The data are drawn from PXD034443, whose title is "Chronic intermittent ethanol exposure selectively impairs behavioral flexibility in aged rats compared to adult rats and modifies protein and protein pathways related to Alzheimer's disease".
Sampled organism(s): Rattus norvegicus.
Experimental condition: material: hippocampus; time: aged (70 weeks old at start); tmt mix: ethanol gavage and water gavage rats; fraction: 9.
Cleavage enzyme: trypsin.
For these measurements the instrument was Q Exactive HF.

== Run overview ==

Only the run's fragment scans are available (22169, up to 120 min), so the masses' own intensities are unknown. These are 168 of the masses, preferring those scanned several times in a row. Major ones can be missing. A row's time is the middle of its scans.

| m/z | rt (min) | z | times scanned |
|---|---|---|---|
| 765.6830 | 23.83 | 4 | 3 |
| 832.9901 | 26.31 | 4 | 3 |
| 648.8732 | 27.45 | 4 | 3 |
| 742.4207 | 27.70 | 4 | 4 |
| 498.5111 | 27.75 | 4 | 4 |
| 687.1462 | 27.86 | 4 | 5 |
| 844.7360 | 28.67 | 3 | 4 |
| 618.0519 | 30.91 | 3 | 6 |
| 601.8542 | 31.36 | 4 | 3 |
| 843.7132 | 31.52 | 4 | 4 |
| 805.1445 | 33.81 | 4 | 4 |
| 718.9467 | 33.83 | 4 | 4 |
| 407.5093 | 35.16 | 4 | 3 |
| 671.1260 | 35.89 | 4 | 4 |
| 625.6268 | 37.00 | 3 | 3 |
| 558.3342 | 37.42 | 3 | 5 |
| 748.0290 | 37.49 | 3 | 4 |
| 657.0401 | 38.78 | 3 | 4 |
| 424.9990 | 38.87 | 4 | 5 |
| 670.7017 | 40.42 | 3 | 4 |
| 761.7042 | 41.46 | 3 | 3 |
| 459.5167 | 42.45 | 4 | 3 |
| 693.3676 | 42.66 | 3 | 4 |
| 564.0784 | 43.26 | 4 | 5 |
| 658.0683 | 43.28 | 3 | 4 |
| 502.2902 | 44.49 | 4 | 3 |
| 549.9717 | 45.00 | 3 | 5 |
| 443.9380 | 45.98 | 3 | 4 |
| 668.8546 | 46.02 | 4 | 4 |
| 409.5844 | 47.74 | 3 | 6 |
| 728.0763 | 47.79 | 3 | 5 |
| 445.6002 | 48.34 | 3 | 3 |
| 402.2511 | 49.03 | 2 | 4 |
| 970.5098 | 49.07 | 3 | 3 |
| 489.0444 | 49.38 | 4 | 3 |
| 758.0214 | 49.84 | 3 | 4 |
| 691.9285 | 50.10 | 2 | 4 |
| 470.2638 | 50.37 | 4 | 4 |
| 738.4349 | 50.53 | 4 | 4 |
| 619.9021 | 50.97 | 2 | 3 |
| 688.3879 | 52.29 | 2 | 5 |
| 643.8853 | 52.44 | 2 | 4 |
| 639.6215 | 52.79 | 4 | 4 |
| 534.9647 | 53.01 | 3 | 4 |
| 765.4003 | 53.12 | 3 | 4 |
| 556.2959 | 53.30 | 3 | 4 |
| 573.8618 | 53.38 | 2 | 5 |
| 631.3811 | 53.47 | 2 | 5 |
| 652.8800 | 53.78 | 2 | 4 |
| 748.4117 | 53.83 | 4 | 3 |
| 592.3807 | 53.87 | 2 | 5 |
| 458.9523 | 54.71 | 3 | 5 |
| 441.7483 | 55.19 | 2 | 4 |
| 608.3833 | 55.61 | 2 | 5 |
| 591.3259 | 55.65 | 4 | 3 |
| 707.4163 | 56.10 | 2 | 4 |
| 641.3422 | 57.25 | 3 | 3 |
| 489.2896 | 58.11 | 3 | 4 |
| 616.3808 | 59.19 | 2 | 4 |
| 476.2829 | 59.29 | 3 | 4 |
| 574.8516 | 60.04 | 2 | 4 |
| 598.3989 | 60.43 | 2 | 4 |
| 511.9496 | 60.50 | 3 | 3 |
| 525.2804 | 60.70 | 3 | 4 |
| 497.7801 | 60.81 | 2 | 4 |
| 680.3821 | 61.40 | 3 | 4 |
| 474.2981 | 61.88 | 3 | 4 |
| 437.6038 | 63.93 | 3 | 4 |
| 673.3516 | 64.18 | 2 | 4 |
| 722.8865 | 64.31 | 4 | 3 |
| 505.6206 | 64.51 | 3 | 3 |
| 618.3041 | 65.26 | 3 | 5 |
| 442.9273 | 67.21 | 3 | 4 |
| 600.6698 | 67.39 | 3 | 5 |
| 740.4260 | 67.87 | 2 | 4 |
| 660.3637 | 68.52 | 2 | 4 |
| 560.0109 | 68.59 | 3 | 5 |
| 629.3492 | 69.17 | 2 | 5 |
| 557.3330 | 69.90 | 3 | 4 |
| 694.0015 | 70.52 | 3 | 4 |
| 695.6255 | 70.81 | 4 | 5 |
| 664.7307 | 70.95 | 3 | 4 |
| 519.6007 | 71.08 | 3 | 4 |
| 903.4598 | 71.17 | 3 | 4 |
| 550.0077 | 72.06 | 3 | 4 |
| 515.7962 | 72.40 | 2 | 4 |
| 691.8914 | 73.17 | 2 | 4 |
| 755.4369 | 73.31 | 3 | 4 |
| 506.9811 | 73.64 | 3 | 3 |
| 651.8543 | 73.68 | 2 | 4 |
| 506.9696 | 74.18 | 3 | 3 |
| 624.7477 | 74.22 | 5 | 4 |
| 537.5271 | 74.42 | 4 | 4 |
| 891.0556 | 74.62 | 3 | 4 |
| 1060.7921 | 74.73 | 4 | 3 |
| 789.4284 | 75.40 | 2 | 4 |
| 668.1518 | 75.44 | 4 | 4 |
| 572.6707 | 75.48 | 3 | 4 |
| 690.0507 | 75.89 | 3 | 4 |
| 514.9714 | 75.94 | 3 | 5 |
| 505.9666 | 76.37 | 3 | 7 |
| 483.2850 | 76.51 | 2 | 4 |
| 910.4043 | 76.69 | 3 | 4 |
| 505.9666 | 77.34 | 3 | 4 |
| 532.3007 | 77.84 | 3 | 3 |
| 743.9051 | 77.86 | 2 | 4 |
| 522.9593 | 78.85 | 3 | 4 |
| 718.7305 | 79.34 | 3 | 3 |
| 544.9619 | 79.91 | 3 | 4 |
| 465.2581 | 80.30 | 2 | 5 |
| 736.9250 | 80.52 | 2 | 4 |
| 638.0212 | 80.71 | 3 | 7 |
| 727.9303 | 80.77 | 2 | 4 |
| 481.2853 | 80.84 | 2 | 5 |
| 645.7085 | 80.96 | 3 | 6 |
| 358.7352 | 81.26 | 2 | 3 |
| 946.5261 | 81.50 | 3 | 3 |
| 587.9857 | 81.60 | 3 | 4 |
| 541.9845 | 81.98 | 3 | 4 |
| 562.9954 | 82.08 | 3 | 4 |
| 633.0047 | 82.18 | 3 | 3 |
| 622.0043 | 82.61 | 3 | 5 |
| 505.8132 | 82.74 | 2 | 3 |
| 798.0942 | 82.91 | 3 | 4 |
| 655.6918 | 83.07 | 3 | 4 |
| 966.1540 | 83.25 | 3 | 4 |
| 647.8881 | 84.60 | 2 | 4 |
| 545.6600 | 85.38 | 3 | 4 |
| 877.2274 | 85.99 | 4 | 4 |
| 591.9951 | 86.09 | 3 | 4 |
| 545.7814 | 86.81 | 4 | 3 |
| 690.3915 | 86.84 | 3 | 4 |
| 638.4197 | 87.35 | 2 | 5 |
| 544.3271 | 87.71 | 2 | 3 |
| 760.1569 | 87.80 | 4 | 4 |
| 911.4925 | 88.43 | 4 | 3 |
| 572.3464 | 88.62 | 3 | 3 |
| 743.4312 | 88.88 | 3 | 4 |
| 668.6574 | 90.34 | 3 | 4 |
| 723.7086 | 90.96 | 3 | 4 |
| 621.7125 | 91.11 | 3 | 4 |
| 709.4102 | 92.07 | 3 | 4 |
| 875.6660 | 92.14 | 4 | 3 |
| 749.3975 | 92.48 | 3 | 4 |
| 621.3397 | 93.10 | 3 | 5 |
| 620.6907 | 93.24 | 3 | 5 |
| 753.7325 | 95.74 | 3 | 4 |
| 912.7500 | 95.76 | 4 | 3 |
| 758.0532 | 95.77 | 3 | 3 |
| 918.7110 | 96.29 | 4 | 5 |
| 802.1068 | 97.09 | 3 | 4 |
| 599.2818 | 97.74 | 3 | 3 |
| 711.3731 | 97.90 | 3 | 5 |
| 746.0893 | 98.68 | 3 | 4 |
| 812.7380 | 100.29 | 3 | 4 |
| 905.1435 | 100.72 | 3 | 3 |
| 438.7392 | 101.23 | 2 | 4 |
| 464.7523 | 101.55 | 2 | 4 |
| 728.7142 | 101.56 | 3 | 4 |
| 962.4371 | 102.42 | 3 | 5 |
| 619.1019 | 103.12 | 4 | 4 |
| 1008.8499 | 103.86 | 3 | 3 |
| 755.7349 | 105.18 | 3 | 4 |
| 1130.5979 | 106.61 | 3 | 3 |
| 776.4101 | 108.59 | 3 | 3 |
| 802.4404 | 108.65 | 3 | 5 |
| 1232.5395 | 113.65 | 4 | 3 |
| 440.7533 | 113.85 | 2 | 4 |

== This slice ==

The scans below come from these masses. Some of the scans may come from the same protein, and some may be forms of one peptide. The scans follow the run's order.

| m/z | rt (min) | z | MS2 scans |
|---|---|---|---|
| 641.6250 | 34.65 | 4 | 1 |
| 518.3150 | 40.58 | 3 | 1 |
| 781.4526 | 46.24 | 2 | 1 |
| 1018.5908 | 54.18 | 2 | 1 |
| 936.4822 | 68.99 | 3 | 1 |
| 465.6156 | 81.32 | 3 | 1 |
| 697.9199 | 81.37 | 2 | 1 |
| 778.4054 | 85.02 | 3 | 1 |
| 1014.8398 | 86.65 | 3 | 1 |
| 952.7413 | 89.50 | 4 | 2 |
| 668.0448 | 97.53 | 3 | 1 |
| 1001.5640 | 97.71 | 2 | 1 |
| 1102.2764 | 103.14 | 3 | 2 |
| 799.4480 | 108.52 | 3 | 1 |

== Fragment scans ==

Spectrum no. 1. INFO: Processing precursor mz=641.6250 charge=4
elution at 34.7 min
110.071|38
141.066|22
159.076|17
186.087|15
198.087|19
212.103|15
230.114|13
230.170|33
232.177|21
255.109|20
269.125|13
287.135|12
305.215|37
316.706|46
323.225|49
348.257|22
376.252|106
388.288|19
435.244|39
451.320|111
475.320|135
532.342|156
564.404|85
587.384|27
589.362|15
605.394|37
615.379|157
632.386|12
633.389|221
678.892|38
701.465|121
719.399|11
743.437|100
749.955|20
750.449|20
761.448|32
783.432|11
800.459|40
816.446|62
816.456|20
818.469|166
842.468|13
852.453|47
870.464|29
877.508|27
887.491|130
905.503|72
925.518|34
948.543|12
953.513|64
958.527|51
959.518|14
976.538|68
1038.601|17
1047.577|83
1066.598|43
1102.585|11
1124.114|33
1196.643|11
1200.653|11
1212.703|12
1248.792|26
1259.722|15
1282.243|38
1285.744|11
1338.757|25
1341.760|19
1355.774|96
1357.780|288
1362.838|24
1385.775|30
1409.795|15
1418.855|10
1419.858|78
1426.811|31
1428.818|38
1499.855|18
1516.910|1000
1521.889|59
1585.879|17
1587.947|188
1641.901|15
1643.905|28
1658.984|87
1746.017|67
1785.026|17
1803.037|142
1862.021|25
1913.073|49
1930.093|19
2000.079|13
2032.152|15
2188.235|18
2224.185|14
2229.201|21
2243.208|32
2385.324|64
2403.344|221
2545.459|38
Explained peaks: 1516.910 y8, 633.389 b4, 1587.947 y9, 818.469 b6, 615.379 b4-18, 532.342 b3, 1803.037 y12, 475.320 b2, 887.491 b7-18, 701.465 y3, 451.320 y1, 376.252 b1, 743.437 b5-18, 1658.984 y10, 564.404 y2, 1047.577 b9, 1419.858 y7, 905.503 b7, 976.538 b8, 1746.017 y11, 953.513 PGNK[TMTpro]DH internal, 958.527 b8-18, 1913.073 y13-18, 800.459 b6-18, 1282.243 precursor^2, 110.071 imm. H, 305.215 tag ion, 605.394 a4, 761.448 b5, 877.508 a7, 1248.792 y5, 1362.838 y6, 348.257 a1, 141.066 GT-18 internal, 750.449 y8-17^2, 749.955 y8-18^2, 816.456 PGNK[TMTpro]D internal, 2188.235 y16, 159.076 GT internal, 1785.026 y12-18, 186.087 QG internal, 2032.152 y14, 212.103 TQ-18 internal, 959.518 b8-17, 269.125 PGN internal, 2000.079 b15, 230.114 TQ internal, 287.135 GTQ internal, 948.543 a8, 719.399 GNK[TMTpro]D internal
Plausible peptides:
* [TMTpro]-AVGTQGSAAPGNK[TMTpro]DHLK[TMTpro]: near certain

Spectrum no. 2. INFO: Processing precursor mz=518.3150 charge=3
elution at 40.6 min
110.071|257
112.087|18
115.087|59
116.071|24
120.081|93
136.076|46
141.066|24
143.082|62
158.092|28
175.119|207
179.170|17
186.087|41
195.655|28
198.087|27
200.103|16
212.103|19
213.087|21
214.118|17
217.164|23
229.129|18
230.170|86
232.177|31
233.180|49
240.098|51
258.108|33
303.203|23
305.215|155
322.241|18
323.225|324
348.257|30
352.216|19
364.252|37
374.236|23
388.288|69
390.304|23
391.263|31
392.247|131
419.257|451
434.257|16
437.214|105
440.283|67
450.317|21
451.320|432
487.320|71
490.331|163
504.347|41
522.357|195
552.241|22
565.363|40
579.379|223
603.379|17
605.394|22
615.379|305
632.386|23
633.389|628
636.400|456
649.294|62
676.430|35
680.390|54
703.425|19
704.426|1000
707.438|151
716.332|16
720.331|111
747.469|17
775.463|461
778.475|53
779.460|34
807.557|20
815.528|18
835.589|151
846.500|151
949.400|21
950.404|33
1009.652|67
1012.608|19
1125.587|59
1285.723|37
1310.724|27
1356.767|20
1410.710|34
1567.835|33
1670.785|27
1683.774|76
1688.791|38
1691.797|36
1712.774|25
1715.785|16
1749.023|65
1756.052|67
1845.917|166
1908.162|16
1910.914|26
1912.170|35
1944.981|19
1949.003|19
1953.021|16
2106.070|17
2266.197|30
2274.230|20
Explained peaks: 704.426 b4, 633.389 b3, 775.463 b5, 636.400 y4, 451.320 y1, 615.379 b3-18, 579.379 y3, 522.357 y2, 305.215 tag ion, 846.500 b6, 707.438 y5, 487.320 b2-18, 143.082 AA internal, 115.087 AA-28 internal, 778.475 y6, 186.087 AGG internal, 504.347 y2-18, 676.430 a4, 390.304 a1, 605.394 a3, 747.469 a5, 214.118 AAA internal, 200.103 QA internal
Plausible peptides:
* [TMTpro]-ISQAAAAGGAK[TMTpro]: very likely

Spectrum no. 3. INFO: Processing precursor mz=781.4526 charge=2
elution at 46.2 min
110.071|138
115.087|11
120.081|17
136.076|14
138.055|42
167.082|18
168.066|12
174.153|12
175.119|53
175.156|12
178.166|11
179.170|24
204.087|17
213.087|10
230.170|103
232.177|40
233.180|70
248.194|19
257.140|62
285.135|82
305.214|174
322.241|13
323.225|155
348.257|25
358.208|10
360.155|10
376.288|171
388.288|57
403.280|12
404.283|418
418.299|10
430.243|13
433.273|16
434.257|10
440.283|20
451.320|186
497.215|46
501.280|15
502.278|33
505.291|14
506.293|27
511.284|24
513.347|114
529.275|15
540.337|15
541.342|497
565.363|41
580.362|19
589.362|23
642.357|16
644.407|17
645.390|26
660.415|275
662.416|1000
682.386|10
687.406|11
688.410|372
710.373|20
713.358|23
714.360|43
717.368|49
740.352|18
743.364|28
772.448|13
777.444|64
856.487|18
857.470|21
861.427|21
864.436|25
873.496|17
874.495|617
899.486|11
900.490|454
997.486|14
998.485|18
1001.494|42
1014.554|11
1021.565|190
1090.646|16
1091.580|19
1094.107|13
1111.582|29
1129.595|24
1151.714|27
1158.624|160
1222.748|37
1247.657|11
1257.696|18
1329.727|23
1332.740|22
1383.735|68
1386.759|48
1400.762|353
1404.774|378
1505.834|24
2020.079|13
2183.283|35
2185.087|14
Explained peaks: 662.416 y3, 874.495 y5, 541.342 b2, 900.490 b5, 404.283 b1, 688.410 b3, 660.415 a3, 1021.565 y6, 451.320 y1, 305.214 tag ion, 376.288 a1, 1158.624 y7, 110.071 imm. H, 513.347 a2, 285.135 HF internal, 777.444 y4, 257.140 HF-28 internal, 497.215 HFPD internal, 565.363 y2, 502.278 y6-18^2, 1111.582 b7, 645.390 y3-17, 511.284 y6^2, 857.470 y5-17, 856.487 y5-18, 644.407 y3-18, 120.081 imm. F, 772.448 precursor-18^2, 213.087 PD internal, 360.155 FPD internal
Plausible peptides:
* [TMTpro]-VHFPDPNK[TMTpro]: near certain

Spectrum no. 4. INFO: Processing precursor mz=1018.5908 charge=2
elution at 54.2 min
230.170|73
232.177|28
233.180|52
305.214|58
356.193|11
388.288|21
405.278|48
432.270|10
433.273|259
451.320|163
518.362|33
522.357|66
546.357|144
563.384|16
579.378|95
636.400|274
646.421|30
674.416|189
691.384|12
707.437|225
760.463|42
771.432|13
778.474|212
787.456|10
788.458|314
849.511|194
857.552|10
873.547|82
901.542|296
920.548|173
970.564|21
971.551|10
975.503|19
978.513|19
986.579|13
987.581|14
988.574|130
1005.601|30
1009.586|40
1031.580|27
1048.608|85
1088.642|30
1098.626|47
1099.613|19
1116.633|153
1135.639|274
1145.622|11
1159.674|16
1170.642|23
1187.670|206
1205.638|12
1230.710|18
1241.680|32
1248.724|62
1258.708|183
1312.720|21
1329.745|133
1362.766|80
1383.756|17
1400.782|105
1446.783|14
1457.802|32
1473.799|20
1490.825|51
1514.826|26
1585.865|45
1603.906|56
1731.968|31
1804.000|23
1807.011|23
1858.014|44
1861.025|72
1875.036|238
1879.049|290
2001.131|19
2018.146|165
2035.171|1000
Relative to scan 2, the neutral mass is about 483.24 Da heavier. The peaks in common include that scan's y1, y2, y3, y4, y5 and y6. Shifted by that mass: scan 2's b3 to 1116.633 (b7 here), b4 to 1187.670 (b8 here), b5 to 1258.708 (b9 here), b6 to 1329.745 (b10 here).
Explained peaks: 788.458 b4, 901.542 b5, 1135.639 y10, 636.400 y4, 433.273 b1, 707.437 y5, 778.474 y6, 1187.670 b8, 849.511 y7, 674.416 b3, 1258.708 b9, 920.548 y8, 451.320 y1, 1116.633 b7, 546.357 b2, 1329.745 b10, 988.574 b6, 1400.782 b11, 579.378 y3, 1048.608 y9, 873.547 a5, 1362.766 y12, 522.357 y2, 1248.724 y11, 305.214 tag ion, 1603.906 y14, 1490.825 y13, 405.278 a1, 1098.626 b7-18, 1585.865 b14, 760.463 a4, 1009.586 precursor-18^2, 518.362 a2, 1241.680 b9-17, 1457.802 b12, 1088.642 a7, 646.421 a3, 1031.580 y9-17, 1514.826 b13, 1170.642 b8-17, 1312.720 b10-17, 970.564 b6-18, 1473.799 y13-17, 1099.613 b7-17, 1230.710 y11-18, 1383.756 b11-17, 1159.674 a8, 771.432 b4-17, 356.193 LQN internal, 971.551 b6-17
Plausible peptides:
* [TMTpro]-QLQNISQAAAAGGAK[TMTpro]: near certain

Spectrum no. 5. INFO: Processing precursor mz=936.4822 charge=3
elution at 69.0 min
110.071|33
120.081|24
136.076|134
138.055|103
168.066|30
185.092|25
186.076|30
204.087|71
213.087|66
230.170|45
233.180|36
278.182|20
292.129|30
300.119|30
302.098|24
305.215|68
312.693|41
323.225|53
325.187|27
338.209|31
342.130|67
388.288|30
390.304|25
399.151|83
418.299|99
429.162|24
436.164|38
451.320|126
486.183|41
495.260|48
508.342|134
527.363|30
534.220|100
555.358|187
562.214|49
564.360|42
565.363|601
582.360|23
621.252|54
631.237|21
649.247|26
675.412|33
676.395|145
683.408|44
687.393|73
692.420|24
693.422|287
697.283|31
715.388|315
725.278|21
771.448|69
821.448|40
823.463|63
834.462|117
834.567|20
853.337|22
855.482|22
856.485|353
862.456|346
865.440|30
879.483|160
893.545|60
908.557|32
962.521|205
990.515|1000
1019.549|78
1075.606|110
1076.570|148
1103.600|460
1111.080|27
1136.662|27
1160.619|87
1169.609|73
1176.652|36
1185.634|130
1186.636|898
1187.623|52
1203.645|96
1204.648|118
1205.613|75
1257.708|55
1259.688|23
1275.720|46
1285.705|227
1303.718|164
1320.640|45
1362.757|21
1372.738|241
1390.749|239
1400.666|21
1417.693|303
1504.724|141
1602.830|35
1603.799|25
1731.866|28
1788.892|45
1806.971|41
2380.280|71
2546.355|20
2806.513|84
Explained peaks: 990.515 b5, 1186.636 b7-18, 565.363 y3, 1103.600 b6, 856.485 y5, 862.456 b4, 715.388 b3, 1417.693 y10, 693.422 y4, 1372.738 b9-18, 1390.749 b9, 1285.705 b8-18, 962.521 a5, 555.358 b2, 1303.718 b8, 1076.570 y7, 676.395 y4-17, 1504.724 y11, 136.076 imm. Y, 508.342 y2, 451.320 y1, 1204.648 b7, 834.462 a4, 1075.606 a6, 418.299 b1, 399.151 PDEG internal, 1019.549 y6, 1205.613 y8, 687.393 a3, 305.215 tag ion, 342.130 PDE internal, 213.087 PD internal, 1187.623 b7-17, 562.214 PDEGY internal, 1275.720 a8, 1788.892 b13, 1320.640 y9, 436.164 C[Carbamidomethyl]FQ internal, 1176.652 a7, 1602.830 b11, 675.412 y4-18, 110.071 imm. H, 527.363 a2, 300.119 SPD internal, 292.129 YQ internal, 1731.866 b12, 185.092 SP internal, 1603.799 y12, 390.304 a1, 120.081 imm. F, 302.098 DEG internal, 429.162 SPDE internal, 725.278 PDEGYY internal, 1362.757 a9, 1400.666 y10-17, 278.182 b2^2
Plausible peptides:
* [TMTpro]-LHC[Carbamidomethyl]FQLTVSPDEGYYQGGK[TMTpro]: near certain

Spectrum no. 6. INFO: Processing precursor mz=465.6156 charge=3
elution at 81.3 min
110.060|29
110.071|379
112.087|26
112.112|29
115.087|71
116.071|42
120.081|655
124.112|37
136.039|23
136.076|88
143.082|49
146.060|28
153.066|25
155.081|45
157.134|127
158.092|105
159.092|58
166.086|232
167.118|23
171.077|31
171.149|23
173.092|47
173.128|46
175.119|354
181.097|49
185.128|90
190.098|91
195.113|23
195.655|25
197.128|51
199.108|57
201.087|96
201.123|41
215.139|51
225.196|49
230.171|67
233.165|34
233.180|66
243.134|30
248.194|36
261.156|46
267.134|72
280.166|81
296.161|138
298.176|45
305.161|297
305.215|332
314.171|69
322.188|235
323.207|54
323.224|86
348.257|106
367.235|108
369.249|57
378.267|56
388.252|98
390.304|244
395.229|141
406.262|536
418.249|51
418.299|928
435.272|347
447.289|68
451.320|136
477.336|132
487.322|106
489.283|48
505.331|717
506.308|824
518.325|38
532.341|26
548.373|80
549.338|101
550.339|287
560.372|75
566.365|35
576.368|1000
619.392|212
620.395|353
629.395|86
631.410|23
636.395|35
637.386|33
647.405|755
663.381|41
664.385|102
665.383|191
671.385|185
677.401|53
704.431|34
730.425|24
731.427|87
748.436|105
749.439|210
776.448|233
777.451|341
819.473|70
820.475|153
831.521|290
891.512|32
Explained peaks: 576.368 b3, 506.308 y4, 647.405 b4, 505.331 b2, 120.081 imm. F, 406.262 b1, 175.119 y1, 435.272 y3, 305.215 tag ion, 305.161 y2-17, 322.188 y2, 776.448 b5, 619.392 y5, 296.161 AEL-18 internal, 477.336 a2, 157.134 LA-28 internal, 487.322 b2-18, 158.092 y1-17, 748.436 y6, 201.087 AE internal, 185.128 LA internal, 629.395 b4-18, 548.373 a3, 115.087 AA-28 internal, 819.473 y7, 314.171 AEL internal, 378.267 a1, 418.249 y3-17, 215.139 EL-28 internal, 143.082 AA internal, 489.283 y4-17, 173.092 AE-28 internal, 243.134 EL internal, 112.087 imm. R-17, 730.425 y6-18
Plausible peptides:
* [TMTpro]-TVAAELAIFR: near certain

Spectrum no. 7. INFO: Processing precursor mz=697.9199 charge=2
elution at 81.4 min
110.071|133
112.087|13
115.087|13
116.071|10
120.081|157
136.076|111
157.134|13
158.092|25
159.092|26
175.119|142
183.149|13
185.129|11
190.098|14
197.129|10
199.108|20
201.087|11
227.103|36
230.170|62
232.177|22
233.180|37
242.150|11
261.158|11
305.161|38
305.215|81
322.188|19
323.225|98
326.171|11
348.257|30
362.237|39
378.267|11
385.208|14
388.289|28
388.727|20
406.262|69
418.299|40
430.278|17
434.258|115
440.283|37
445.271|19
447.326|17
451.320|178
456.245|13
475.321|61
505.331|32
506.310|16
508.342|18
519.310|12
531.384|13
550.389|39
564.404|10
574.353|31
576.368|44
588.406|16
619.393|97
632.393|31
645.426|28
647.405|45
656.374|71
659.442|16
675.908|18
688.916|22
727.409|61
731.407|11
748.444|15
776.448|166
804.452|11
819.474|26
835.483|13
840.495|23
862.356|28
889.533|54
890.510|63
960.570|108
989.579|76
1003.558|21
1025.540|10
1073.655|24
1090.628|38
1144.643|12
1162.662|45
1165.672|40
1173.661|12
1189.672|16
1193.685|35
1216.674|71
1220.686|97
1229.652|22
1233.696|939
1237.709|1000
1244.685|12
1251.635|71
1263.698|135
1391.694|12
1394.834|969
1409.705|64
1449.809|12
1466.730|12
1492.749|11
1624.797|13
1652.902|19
The same neutral mass as scan 6, at another charge and at about the same time. The peaks in common include scan 6's b4, b5, y1, y2, y4, y5, y6 and y7.
Explained peaks: 1394.834 precursor, 776.448 b5, 120.081 imm. F, 175.119 y1, 960.570 b7, 619.393 y5, 305.215 tag ion, 989.579 y9, 406.262 b1, 890.510 y8, 889.533 b6, 647.405 b4, 576.368 b3, 305.161 y2-17, 505.331 b2, 819.474 y7, 158.092 y1-17, 1073.655 b8, 688.916 precursor-18^2, 322.188 y2, 506.310 y4, 748.444 y6, 112.087 imm. R-17, 731.407 y6-17, 378.267 a1
Plausible peptides:
* [TMTpro]-TVAAELAIFR: near certain

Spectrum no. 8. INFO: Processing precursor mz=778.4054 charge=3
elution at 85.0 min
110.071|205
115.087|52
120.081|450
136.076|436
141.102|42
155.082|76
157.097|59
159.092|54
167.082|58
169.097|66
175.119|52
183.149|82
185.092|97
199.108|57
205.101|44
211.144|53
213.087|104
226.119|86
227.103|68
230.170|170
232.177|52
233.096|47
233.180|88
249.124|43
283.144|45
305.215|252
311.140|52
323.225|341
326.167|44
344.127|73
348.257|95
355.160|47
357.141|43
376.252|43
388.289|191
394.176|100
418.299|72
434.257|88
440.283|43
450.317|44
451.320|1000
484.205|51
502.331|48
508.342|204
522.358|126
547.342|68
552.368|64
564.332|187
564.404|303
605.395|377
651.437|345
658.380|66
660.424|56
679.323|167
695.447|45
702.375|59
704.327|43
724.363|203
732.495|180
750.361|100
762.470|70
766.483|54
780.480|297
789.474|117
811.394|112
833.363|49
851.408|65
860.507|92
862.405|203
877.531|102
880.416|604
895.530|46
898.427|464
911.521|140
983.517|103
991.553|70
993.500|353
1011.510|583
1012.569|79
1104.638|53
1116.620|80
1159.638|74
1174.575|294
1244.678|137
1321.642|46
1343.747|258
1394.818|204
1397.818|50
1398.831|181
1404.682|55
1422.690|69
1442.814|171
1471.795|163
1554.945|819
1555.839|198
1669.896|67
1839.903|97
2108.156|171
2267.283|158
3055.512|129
Explained peaks: 451.320 y1, 880.416 b6-18, 1011.510 b7, 898.427 b6, 120.081 imm. F, 136.076 imm. Y, 993.500 b7-18, 651.437 y3, 564.404 y2, 780.480 y4, 1174.575 b8, 305.215 tag ion, 724.363 b4, 564.332 b3, 911.521 y5, 811.394 b5, 983.517 a7, 1012.569 y6, 1159.638 y7, 762.470 y4-18, 1422.690 b10, 1404.682 b10-18, 311.140 YF internal, 233.096 TM internal, 1321.642 b9, 283.144 YF-28 internal, 205.101 TM-28 internal, 249.124 FT internal
Plausible peptides:
* [TMTpro]-STAC[Carbamidomethyl]SSIYFTMESLK[TMTpro]: near certain

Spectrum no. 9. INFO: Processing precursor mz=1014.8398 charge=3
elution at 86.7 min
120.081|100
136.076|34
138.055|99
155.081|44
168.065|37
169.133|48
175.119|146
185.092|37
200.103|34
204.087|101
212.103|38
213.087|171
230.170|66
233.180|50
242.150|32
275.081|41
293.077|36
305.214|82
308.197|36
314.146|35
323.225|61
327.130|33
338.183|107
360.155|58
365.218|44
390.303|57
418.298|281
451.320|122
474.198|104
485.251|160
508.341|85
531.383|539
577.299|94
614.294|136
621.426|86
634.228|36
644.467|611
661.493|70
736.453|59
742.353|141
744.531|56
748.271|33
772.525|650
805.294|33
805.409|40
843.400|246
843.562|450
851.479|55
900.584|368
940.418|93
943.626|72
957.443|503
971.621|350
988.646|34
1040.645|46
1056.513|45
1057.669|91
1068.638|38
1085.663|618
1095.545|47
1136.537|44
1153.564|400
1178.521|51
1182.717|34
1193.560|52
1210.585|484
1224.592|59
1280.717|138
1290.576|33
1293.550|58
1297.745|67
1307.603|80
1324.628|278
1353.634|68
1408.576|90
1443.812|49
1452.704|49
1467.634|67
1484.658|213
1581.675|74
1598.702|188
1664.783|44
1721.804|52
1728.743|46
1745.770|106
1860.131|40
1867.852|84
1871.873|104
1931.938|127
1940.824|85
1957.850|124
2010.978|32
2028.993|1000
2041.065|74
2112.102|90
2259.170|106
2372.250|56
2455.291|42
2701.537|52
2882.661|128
Explained peaks: 772.525 b4, 1085.663 b8, 644.467 b3, 531.383 b2, 957.443 y7, 1210.585 y10, 843.562 b5, 1153.564 y9, 900.584 b6, 971.621 b7, 418.298 b1, 1324.628 y11, 843.400 y6, 1484.658 y12, 1598.702 y13, 213.087 PD internal, 485.251 y3, 175.119 y1, 742.353 y5, 1280.717 b10-17, 614.294 y4, 1957.850 y16, 338.183 y2, 1745.770 y14, 474.198 NPDF internal, 120.081 imm. F, 940.418 y7-17, 1057.669 a8, 1940.824 y16-17, 305.214 tag ion, 1307.603 y11-17, 1581.675 y13-17, 943.626 a7, 1297.745 b10, 1467.634 y12-17, 360.155 PDF internal, 390.303 a1, 744.531 a4, 1193.560 y10-17, 1728.743 y14-17, 1056.513 y8, 1136.537 y9-17, 155.081 GP internal, 275.081 NC[Carbamidomethyl] internal, 212.103 NP internal, 1068.638 b8-17, 185.092 PD-28 internal, 634.228 PDFNC[Carbamidomethyl] internal, 314.146 AGAN internal, 200.103 QA internal, 1182.717 b9, 136.076 imm. Y, 748.271 PDFNC[Carbamidomethyl]N internal, 327.130 NPD internal, 242.150 LQ internal
Plausible peptides:
* [TMTpro]-LLLQAGANPDFNC[Carbamidomethyl]NGPVNTQEFYR: near certain

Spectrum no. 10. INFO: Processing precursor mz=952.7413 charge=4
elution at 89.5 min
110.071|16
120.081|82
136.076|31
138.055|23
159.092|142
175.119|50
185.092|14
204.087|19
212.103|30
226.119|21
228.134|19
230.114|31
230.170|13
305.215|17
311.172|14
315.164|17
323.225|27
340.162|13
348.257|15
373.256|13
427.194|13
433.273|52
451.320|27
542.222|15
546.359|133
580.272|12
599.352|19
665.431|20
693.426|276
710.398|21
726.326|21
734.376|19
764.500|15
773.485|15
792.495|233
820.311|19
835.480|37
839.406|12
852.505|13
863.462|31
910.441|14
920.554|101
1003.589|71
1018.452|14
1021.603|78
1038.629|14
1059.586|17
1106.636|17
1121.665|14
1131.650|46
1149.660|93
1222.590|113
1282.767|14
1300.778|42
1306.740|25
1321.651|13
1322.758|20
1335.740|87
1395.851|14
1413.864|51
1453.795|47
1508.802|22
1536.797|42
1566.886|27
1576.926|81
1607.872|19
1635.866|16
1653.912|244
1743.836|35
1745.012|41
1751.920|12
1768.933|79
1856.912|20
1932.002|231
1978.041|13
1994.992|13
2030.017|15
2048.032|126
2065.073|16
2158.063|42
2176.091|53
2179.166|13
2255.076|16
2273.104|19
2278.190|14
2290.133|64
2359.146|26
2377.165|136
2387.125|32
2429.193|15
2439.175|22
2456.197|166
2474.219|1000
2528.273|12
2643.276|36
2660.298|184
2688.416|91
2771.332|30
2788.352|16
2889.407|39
Explained peaks: 693.426 b3, 1653.912 y15, 792.495 b4, 1932.002 y17, 2456.197 y22-17, 159.092 imm. W, 546.359 b2, 920.554 b5, 1149.660 b7, 1335.740 b8, 120.081 imm. F, 1768.933 y16, 1021.603 b6, 1003.589 b6-18, 433.273 b1, 175.119 y1, 1453.795 y13, 1131.650 b7-18, 2158.063 y19-17, 835.480 y7-17, 230.114 QT internal, 136.076 imm. Y, 212.103 QT-18 internal, 1566.886 y14, 2359.146 y21-17, 665.431 a3, 1322.758 y12, 599.352 y5, 228.134 VQ internal, 305.215 tag ion, 1106.636 y10-17, 542.222 PSNQD internal, 2030.017 y18-17, 764.500 a4, 1121.665 a7, 185.092 PS internal, 373.256 y3, 852.505 y7, 427.194 PSNQ internal, 1751.920 y16-17
Plausible peptides:
* [TMTpro]-QLFVQTQWPSNQDYDSIMAQTGLPRPEVVR: near certain

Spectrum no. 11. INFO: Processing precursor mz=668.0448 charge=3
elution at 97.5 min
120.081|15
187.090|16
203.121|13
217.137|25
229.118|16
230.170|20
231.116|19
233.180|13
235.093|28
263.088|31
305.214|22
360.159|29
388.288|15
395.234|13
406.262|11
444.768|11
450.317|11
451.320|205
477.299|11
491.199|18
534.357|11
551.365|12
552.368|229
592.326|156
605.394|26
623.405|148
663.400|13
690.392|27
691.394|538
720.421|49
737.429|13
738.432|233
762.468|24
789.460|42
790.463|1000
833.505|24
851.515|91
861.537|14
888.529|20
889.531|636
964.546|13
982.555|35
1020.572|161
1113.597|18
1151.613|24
Explained peaks: 790.463 b5, 889.531 b6, 691.394 b4, 738.432 y4, 552.368 y2, 451.320 y1, 1020.572 b7, 592.326 b3, 623.405 y3, 851.515 y5, 720.421 y4-18, 982.555 y6, 263.088 MM internal, 360.159 MLD internal, 235.093 MM-28 internal, 605.394 y3-18, 833.505 y5-18, 1151.613 b8, 762.468 a5, 305.214 tag ion, 231.116 VM internal, 491.199 MMLD internal, 1113.597 y7, 229.118 LD internal, 861.537 a6, 203.121 VM-28 internal, 964.546 y6-18, 663.400 a4, 406.262 b1, 477.299 b2, 534.357 y2-18
Plausible peptides:
* [TMTpro]-TADVVVMMLDATK[TMTpro]: near certain

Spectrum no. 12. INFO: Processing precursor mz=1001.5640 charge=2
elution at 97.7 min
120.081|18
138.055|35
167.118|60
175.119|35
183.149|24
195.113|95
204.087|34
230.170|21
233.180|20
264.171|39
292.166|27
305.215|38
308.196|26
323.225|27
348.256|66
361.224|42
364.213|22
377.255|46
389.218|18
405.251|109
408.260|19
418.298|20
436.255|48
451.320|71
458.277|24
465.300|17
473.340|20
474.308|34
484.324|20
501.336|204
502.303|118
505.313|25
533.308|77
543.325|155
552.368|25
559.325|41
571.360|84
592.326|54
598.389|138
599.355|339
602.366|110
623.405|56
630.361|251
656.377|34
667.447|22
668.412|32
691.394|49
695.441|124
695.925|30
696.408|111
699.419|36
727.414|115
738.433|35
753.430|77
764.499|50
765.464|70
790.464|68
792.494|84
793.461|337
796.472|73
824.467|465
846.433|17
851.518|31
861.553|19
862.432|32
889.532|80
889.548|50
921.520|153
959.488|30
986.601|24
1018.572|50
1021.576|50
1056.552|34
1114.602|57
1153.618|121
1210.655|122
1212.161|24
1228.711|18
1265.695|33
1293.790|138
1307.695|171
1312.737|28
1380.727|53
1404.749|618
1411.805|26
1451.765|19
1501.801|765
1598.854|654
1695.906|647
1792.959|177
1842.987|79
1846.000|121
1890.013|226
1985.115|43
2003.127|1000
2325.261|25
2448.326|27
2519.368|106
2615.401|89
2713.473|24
Same neutral mass as scan 11, at another charge and at about the same time. Shared peaks include scan 11's b4, b5, b6, y1, y2, y3, y4 and y5.
Explained peaks: 889.532 b6, 451.320 y1, 790.464 b5, 623.405 y3, 592.326 b3, 691.394 b4, 305.215 tag ion, 738.433 y4, 656.377 y9^2, 851.518 y5, 552.368 y2
Plausible peptides:
* [TMTpro]-TADVVVMMLDATK[TMTpro]: very likely

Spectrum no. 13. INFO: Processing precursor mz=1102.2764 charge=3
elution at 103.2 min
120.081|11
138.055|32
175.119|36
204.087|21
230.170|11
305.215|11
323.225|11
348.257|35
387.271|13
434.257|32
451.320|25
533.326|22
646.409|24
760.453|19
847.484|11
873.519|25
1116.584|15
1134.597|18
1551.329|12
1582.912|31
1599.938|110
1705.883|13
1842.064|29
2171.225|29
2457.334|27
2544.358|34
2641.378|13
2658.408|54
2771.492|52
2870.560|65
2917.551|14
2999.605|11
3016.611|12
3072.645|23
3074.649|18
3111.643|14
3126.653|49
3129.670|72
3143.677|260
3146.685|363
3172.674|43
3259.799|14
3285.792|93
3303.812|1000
Explained peaks: 1599.938 y13, 2658.408 b21-18, 2771.492 b22-18, 175.119 y1, 434.257 b1, 1582.912 y13-17, 2171.225 y18, 1842.064 y15, 873.519 y7, 646.409 b3, 533.326 b2, 760.453 b4, 1134.597 b8, 1116.584 b8-18, 1705.883 b13, 2641.378 y23-18, 387.271 y3, 305.215 tag ion, 847.484 b5, 2999.605 b24-18, 120.081 imm. F
Plausible peptides:
* [TMTpro]-EVLNSGTELSEIEPNVFLRPFLEVIR: very likely

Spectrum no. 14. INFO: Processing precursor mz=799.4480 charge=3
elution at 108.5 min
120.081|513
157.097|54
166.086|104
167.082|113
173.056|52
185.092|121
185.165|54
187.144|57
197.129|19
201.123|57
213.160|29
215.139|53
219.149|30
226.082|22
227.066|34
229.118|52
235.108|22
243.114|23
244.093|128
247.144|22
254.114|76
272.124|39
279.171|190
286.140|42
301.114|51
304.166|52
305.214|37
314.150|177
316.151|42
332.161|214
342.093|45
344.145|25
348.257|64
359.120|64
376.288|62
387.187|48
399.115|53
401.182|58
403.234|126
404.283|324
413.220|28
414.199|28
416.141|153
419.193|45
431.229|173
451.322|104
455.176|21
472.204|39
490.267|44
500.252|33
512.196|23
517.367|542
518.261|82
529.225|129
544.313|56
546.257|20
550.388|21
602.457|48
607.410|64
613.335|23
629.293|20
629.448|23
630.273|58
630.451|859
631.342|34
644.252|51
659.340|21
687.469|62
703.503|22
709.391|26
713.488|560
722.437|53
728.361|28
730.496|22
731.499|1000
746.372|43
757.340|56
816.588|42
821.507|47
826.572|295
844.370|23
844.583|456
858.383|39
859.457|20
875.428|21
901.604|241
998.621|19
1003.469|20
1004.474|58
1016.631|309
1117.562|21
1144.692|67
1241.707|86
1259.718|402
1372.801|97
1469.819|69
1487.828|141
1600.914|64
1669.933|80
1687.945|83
Explained peaks: 731.499 b4, 630.451 b3, 713.488 b4-18, 517.367 b2, 120.081 imm. F, 844.583 b5, 1259.718 b9, 404.283 b1, 1016.631 b7, 826.572 b5-18, 901.604 b6, 332.161 PSF internal, 279.171 y2, 314.150 PSF-18 internal, 431.229 PSFV internal, 416.141 GDQD internal, 1487.828 b11, 244.093 DQ internal, 185.092 SP internal, 167.082 SP-18 internal, 166.086 y1, 1372.801 b10, 1241.707 b9-18, 1687.945 b13, 1669.933 b13-18, 254.114 SPS-18 internal, 1469.819 b11-18, 1144.692 b8, 359.120 DQD internal, 1600.914 b12, 376.288 a1, 201.123 LS internal, 187.144 IT-28 internal, 544.313 PSFVI internal, 185.165 VI-28 internal, 157.097 SP-28 internal, 215.139 IT internal, 229.118 DI internal, 173.056 GD internal, 301.114 GDQ internal, 387.187 TLGD internal, 602.457 a3, 419.193 SPSF internal, 286.140 LGD internal, 816.588 a5, 316.151 DLS internal, 272.124 SPS internal, 472.204 DQDI internal, 305.214 tag ion, 219.149 FV-28 internal, 213.160 VI internal, 414.199 LGDQ internal, 709.391 y6, 344.145 DID internal, 235.108 SF internal, 247.144 FV internal, 703.503 a4, 197.129 IT-18 internal, 998.621 b7-18
Plausible peptides:
* [TMTpro]-VLITLGDQDIDLSPSFVIF: near certain

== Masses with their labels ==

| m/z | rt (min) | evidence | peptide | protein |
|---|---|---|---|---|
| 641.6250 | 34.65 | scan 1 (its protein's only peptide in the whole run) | [TMTpro]-AVGTQGSAAPGNK[TMTpro]DHLK[TMTpro] | Tmem41b (rests on one peptide) |
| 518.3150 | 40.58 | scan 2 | [TMTpro]-ISQAAAAGGAK[TMTpro] | Dync1h1 |
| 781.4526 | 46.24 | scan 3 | [TMTpro]-VHFPDPNK[TMTpro] | Ube2f |
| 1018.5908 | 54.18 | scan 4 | [TMTpro]-QLQNISQAAAAGGAK[TMTpro] | Dync1h1 |
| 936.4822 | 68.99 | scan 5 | [TMTpro]-LHC[Carbamidomethyl]FQLTVSPDEGYYQGGK[TMTpro] | Ube2f |
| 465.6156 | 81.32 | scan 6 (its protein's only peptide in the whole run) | [TMTpro]-TVAAELAIFR | Ascc3 (rests on one peptide) |
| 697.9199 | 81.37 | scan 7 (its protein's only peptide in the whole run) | [TMTpro]-TVAAELAIFR | Ascc3 (rests on one peptide) |
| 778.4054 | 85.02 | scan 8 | [TMTpro]-STAC[Carbamidomethyl]SSIYFTMESLK[TMTpro] | Dync1h1 |
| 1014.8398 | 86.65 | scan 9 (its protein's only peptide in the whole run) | [TMTpro]-LLLQAGANPDFNC[Carbamidomethyl]NGPVNTQEFYR | Asb1 (rests on one peptide) |
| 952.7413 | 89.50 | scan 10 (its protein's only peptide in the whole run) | [TMTpro]-QLFVQTQWPSNQDYDSIMAQTGLPRPEVVR | Zhx3 (rests on one peptide) |
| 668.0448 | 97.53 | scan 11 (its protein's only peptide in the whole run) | [TMTpro]-TADVVVMMLDATK[TMTpro] | Drg2 (rests on one peptide) |
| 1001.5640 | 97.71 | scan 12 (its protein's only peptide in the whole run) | [TMTpro]-TADVVVMMLDATK[TMTpro] | Drg2 (rests on one peptide) |
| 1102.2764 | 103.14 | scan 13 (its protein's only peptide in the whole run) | [TMTpro]-EVLNSGTELSEIEPNVFLRPFLEVIR | Gbf1 (rests on one peptide) |
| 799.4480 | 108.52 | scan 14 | [TMTpro]-VLITLGDQDIDLSPSFVIF | Dync1h1 |

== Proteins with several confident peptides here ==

- Scans 2, 4, 8 and 14: 4 peptides of Cytoplasmic dynein 1 heavy chain 1 (Dync1h1, P38650). These scans cover residues 3658-3676, 3803-3817 and 4486-4500 of its 4644 residues.
- Scans 3 and 5: 2 peptides of NEDD8-conjugating enzyme UBE2F (Ube2f, Q5U203). These scans cover residues 54-80 of its 185 residues.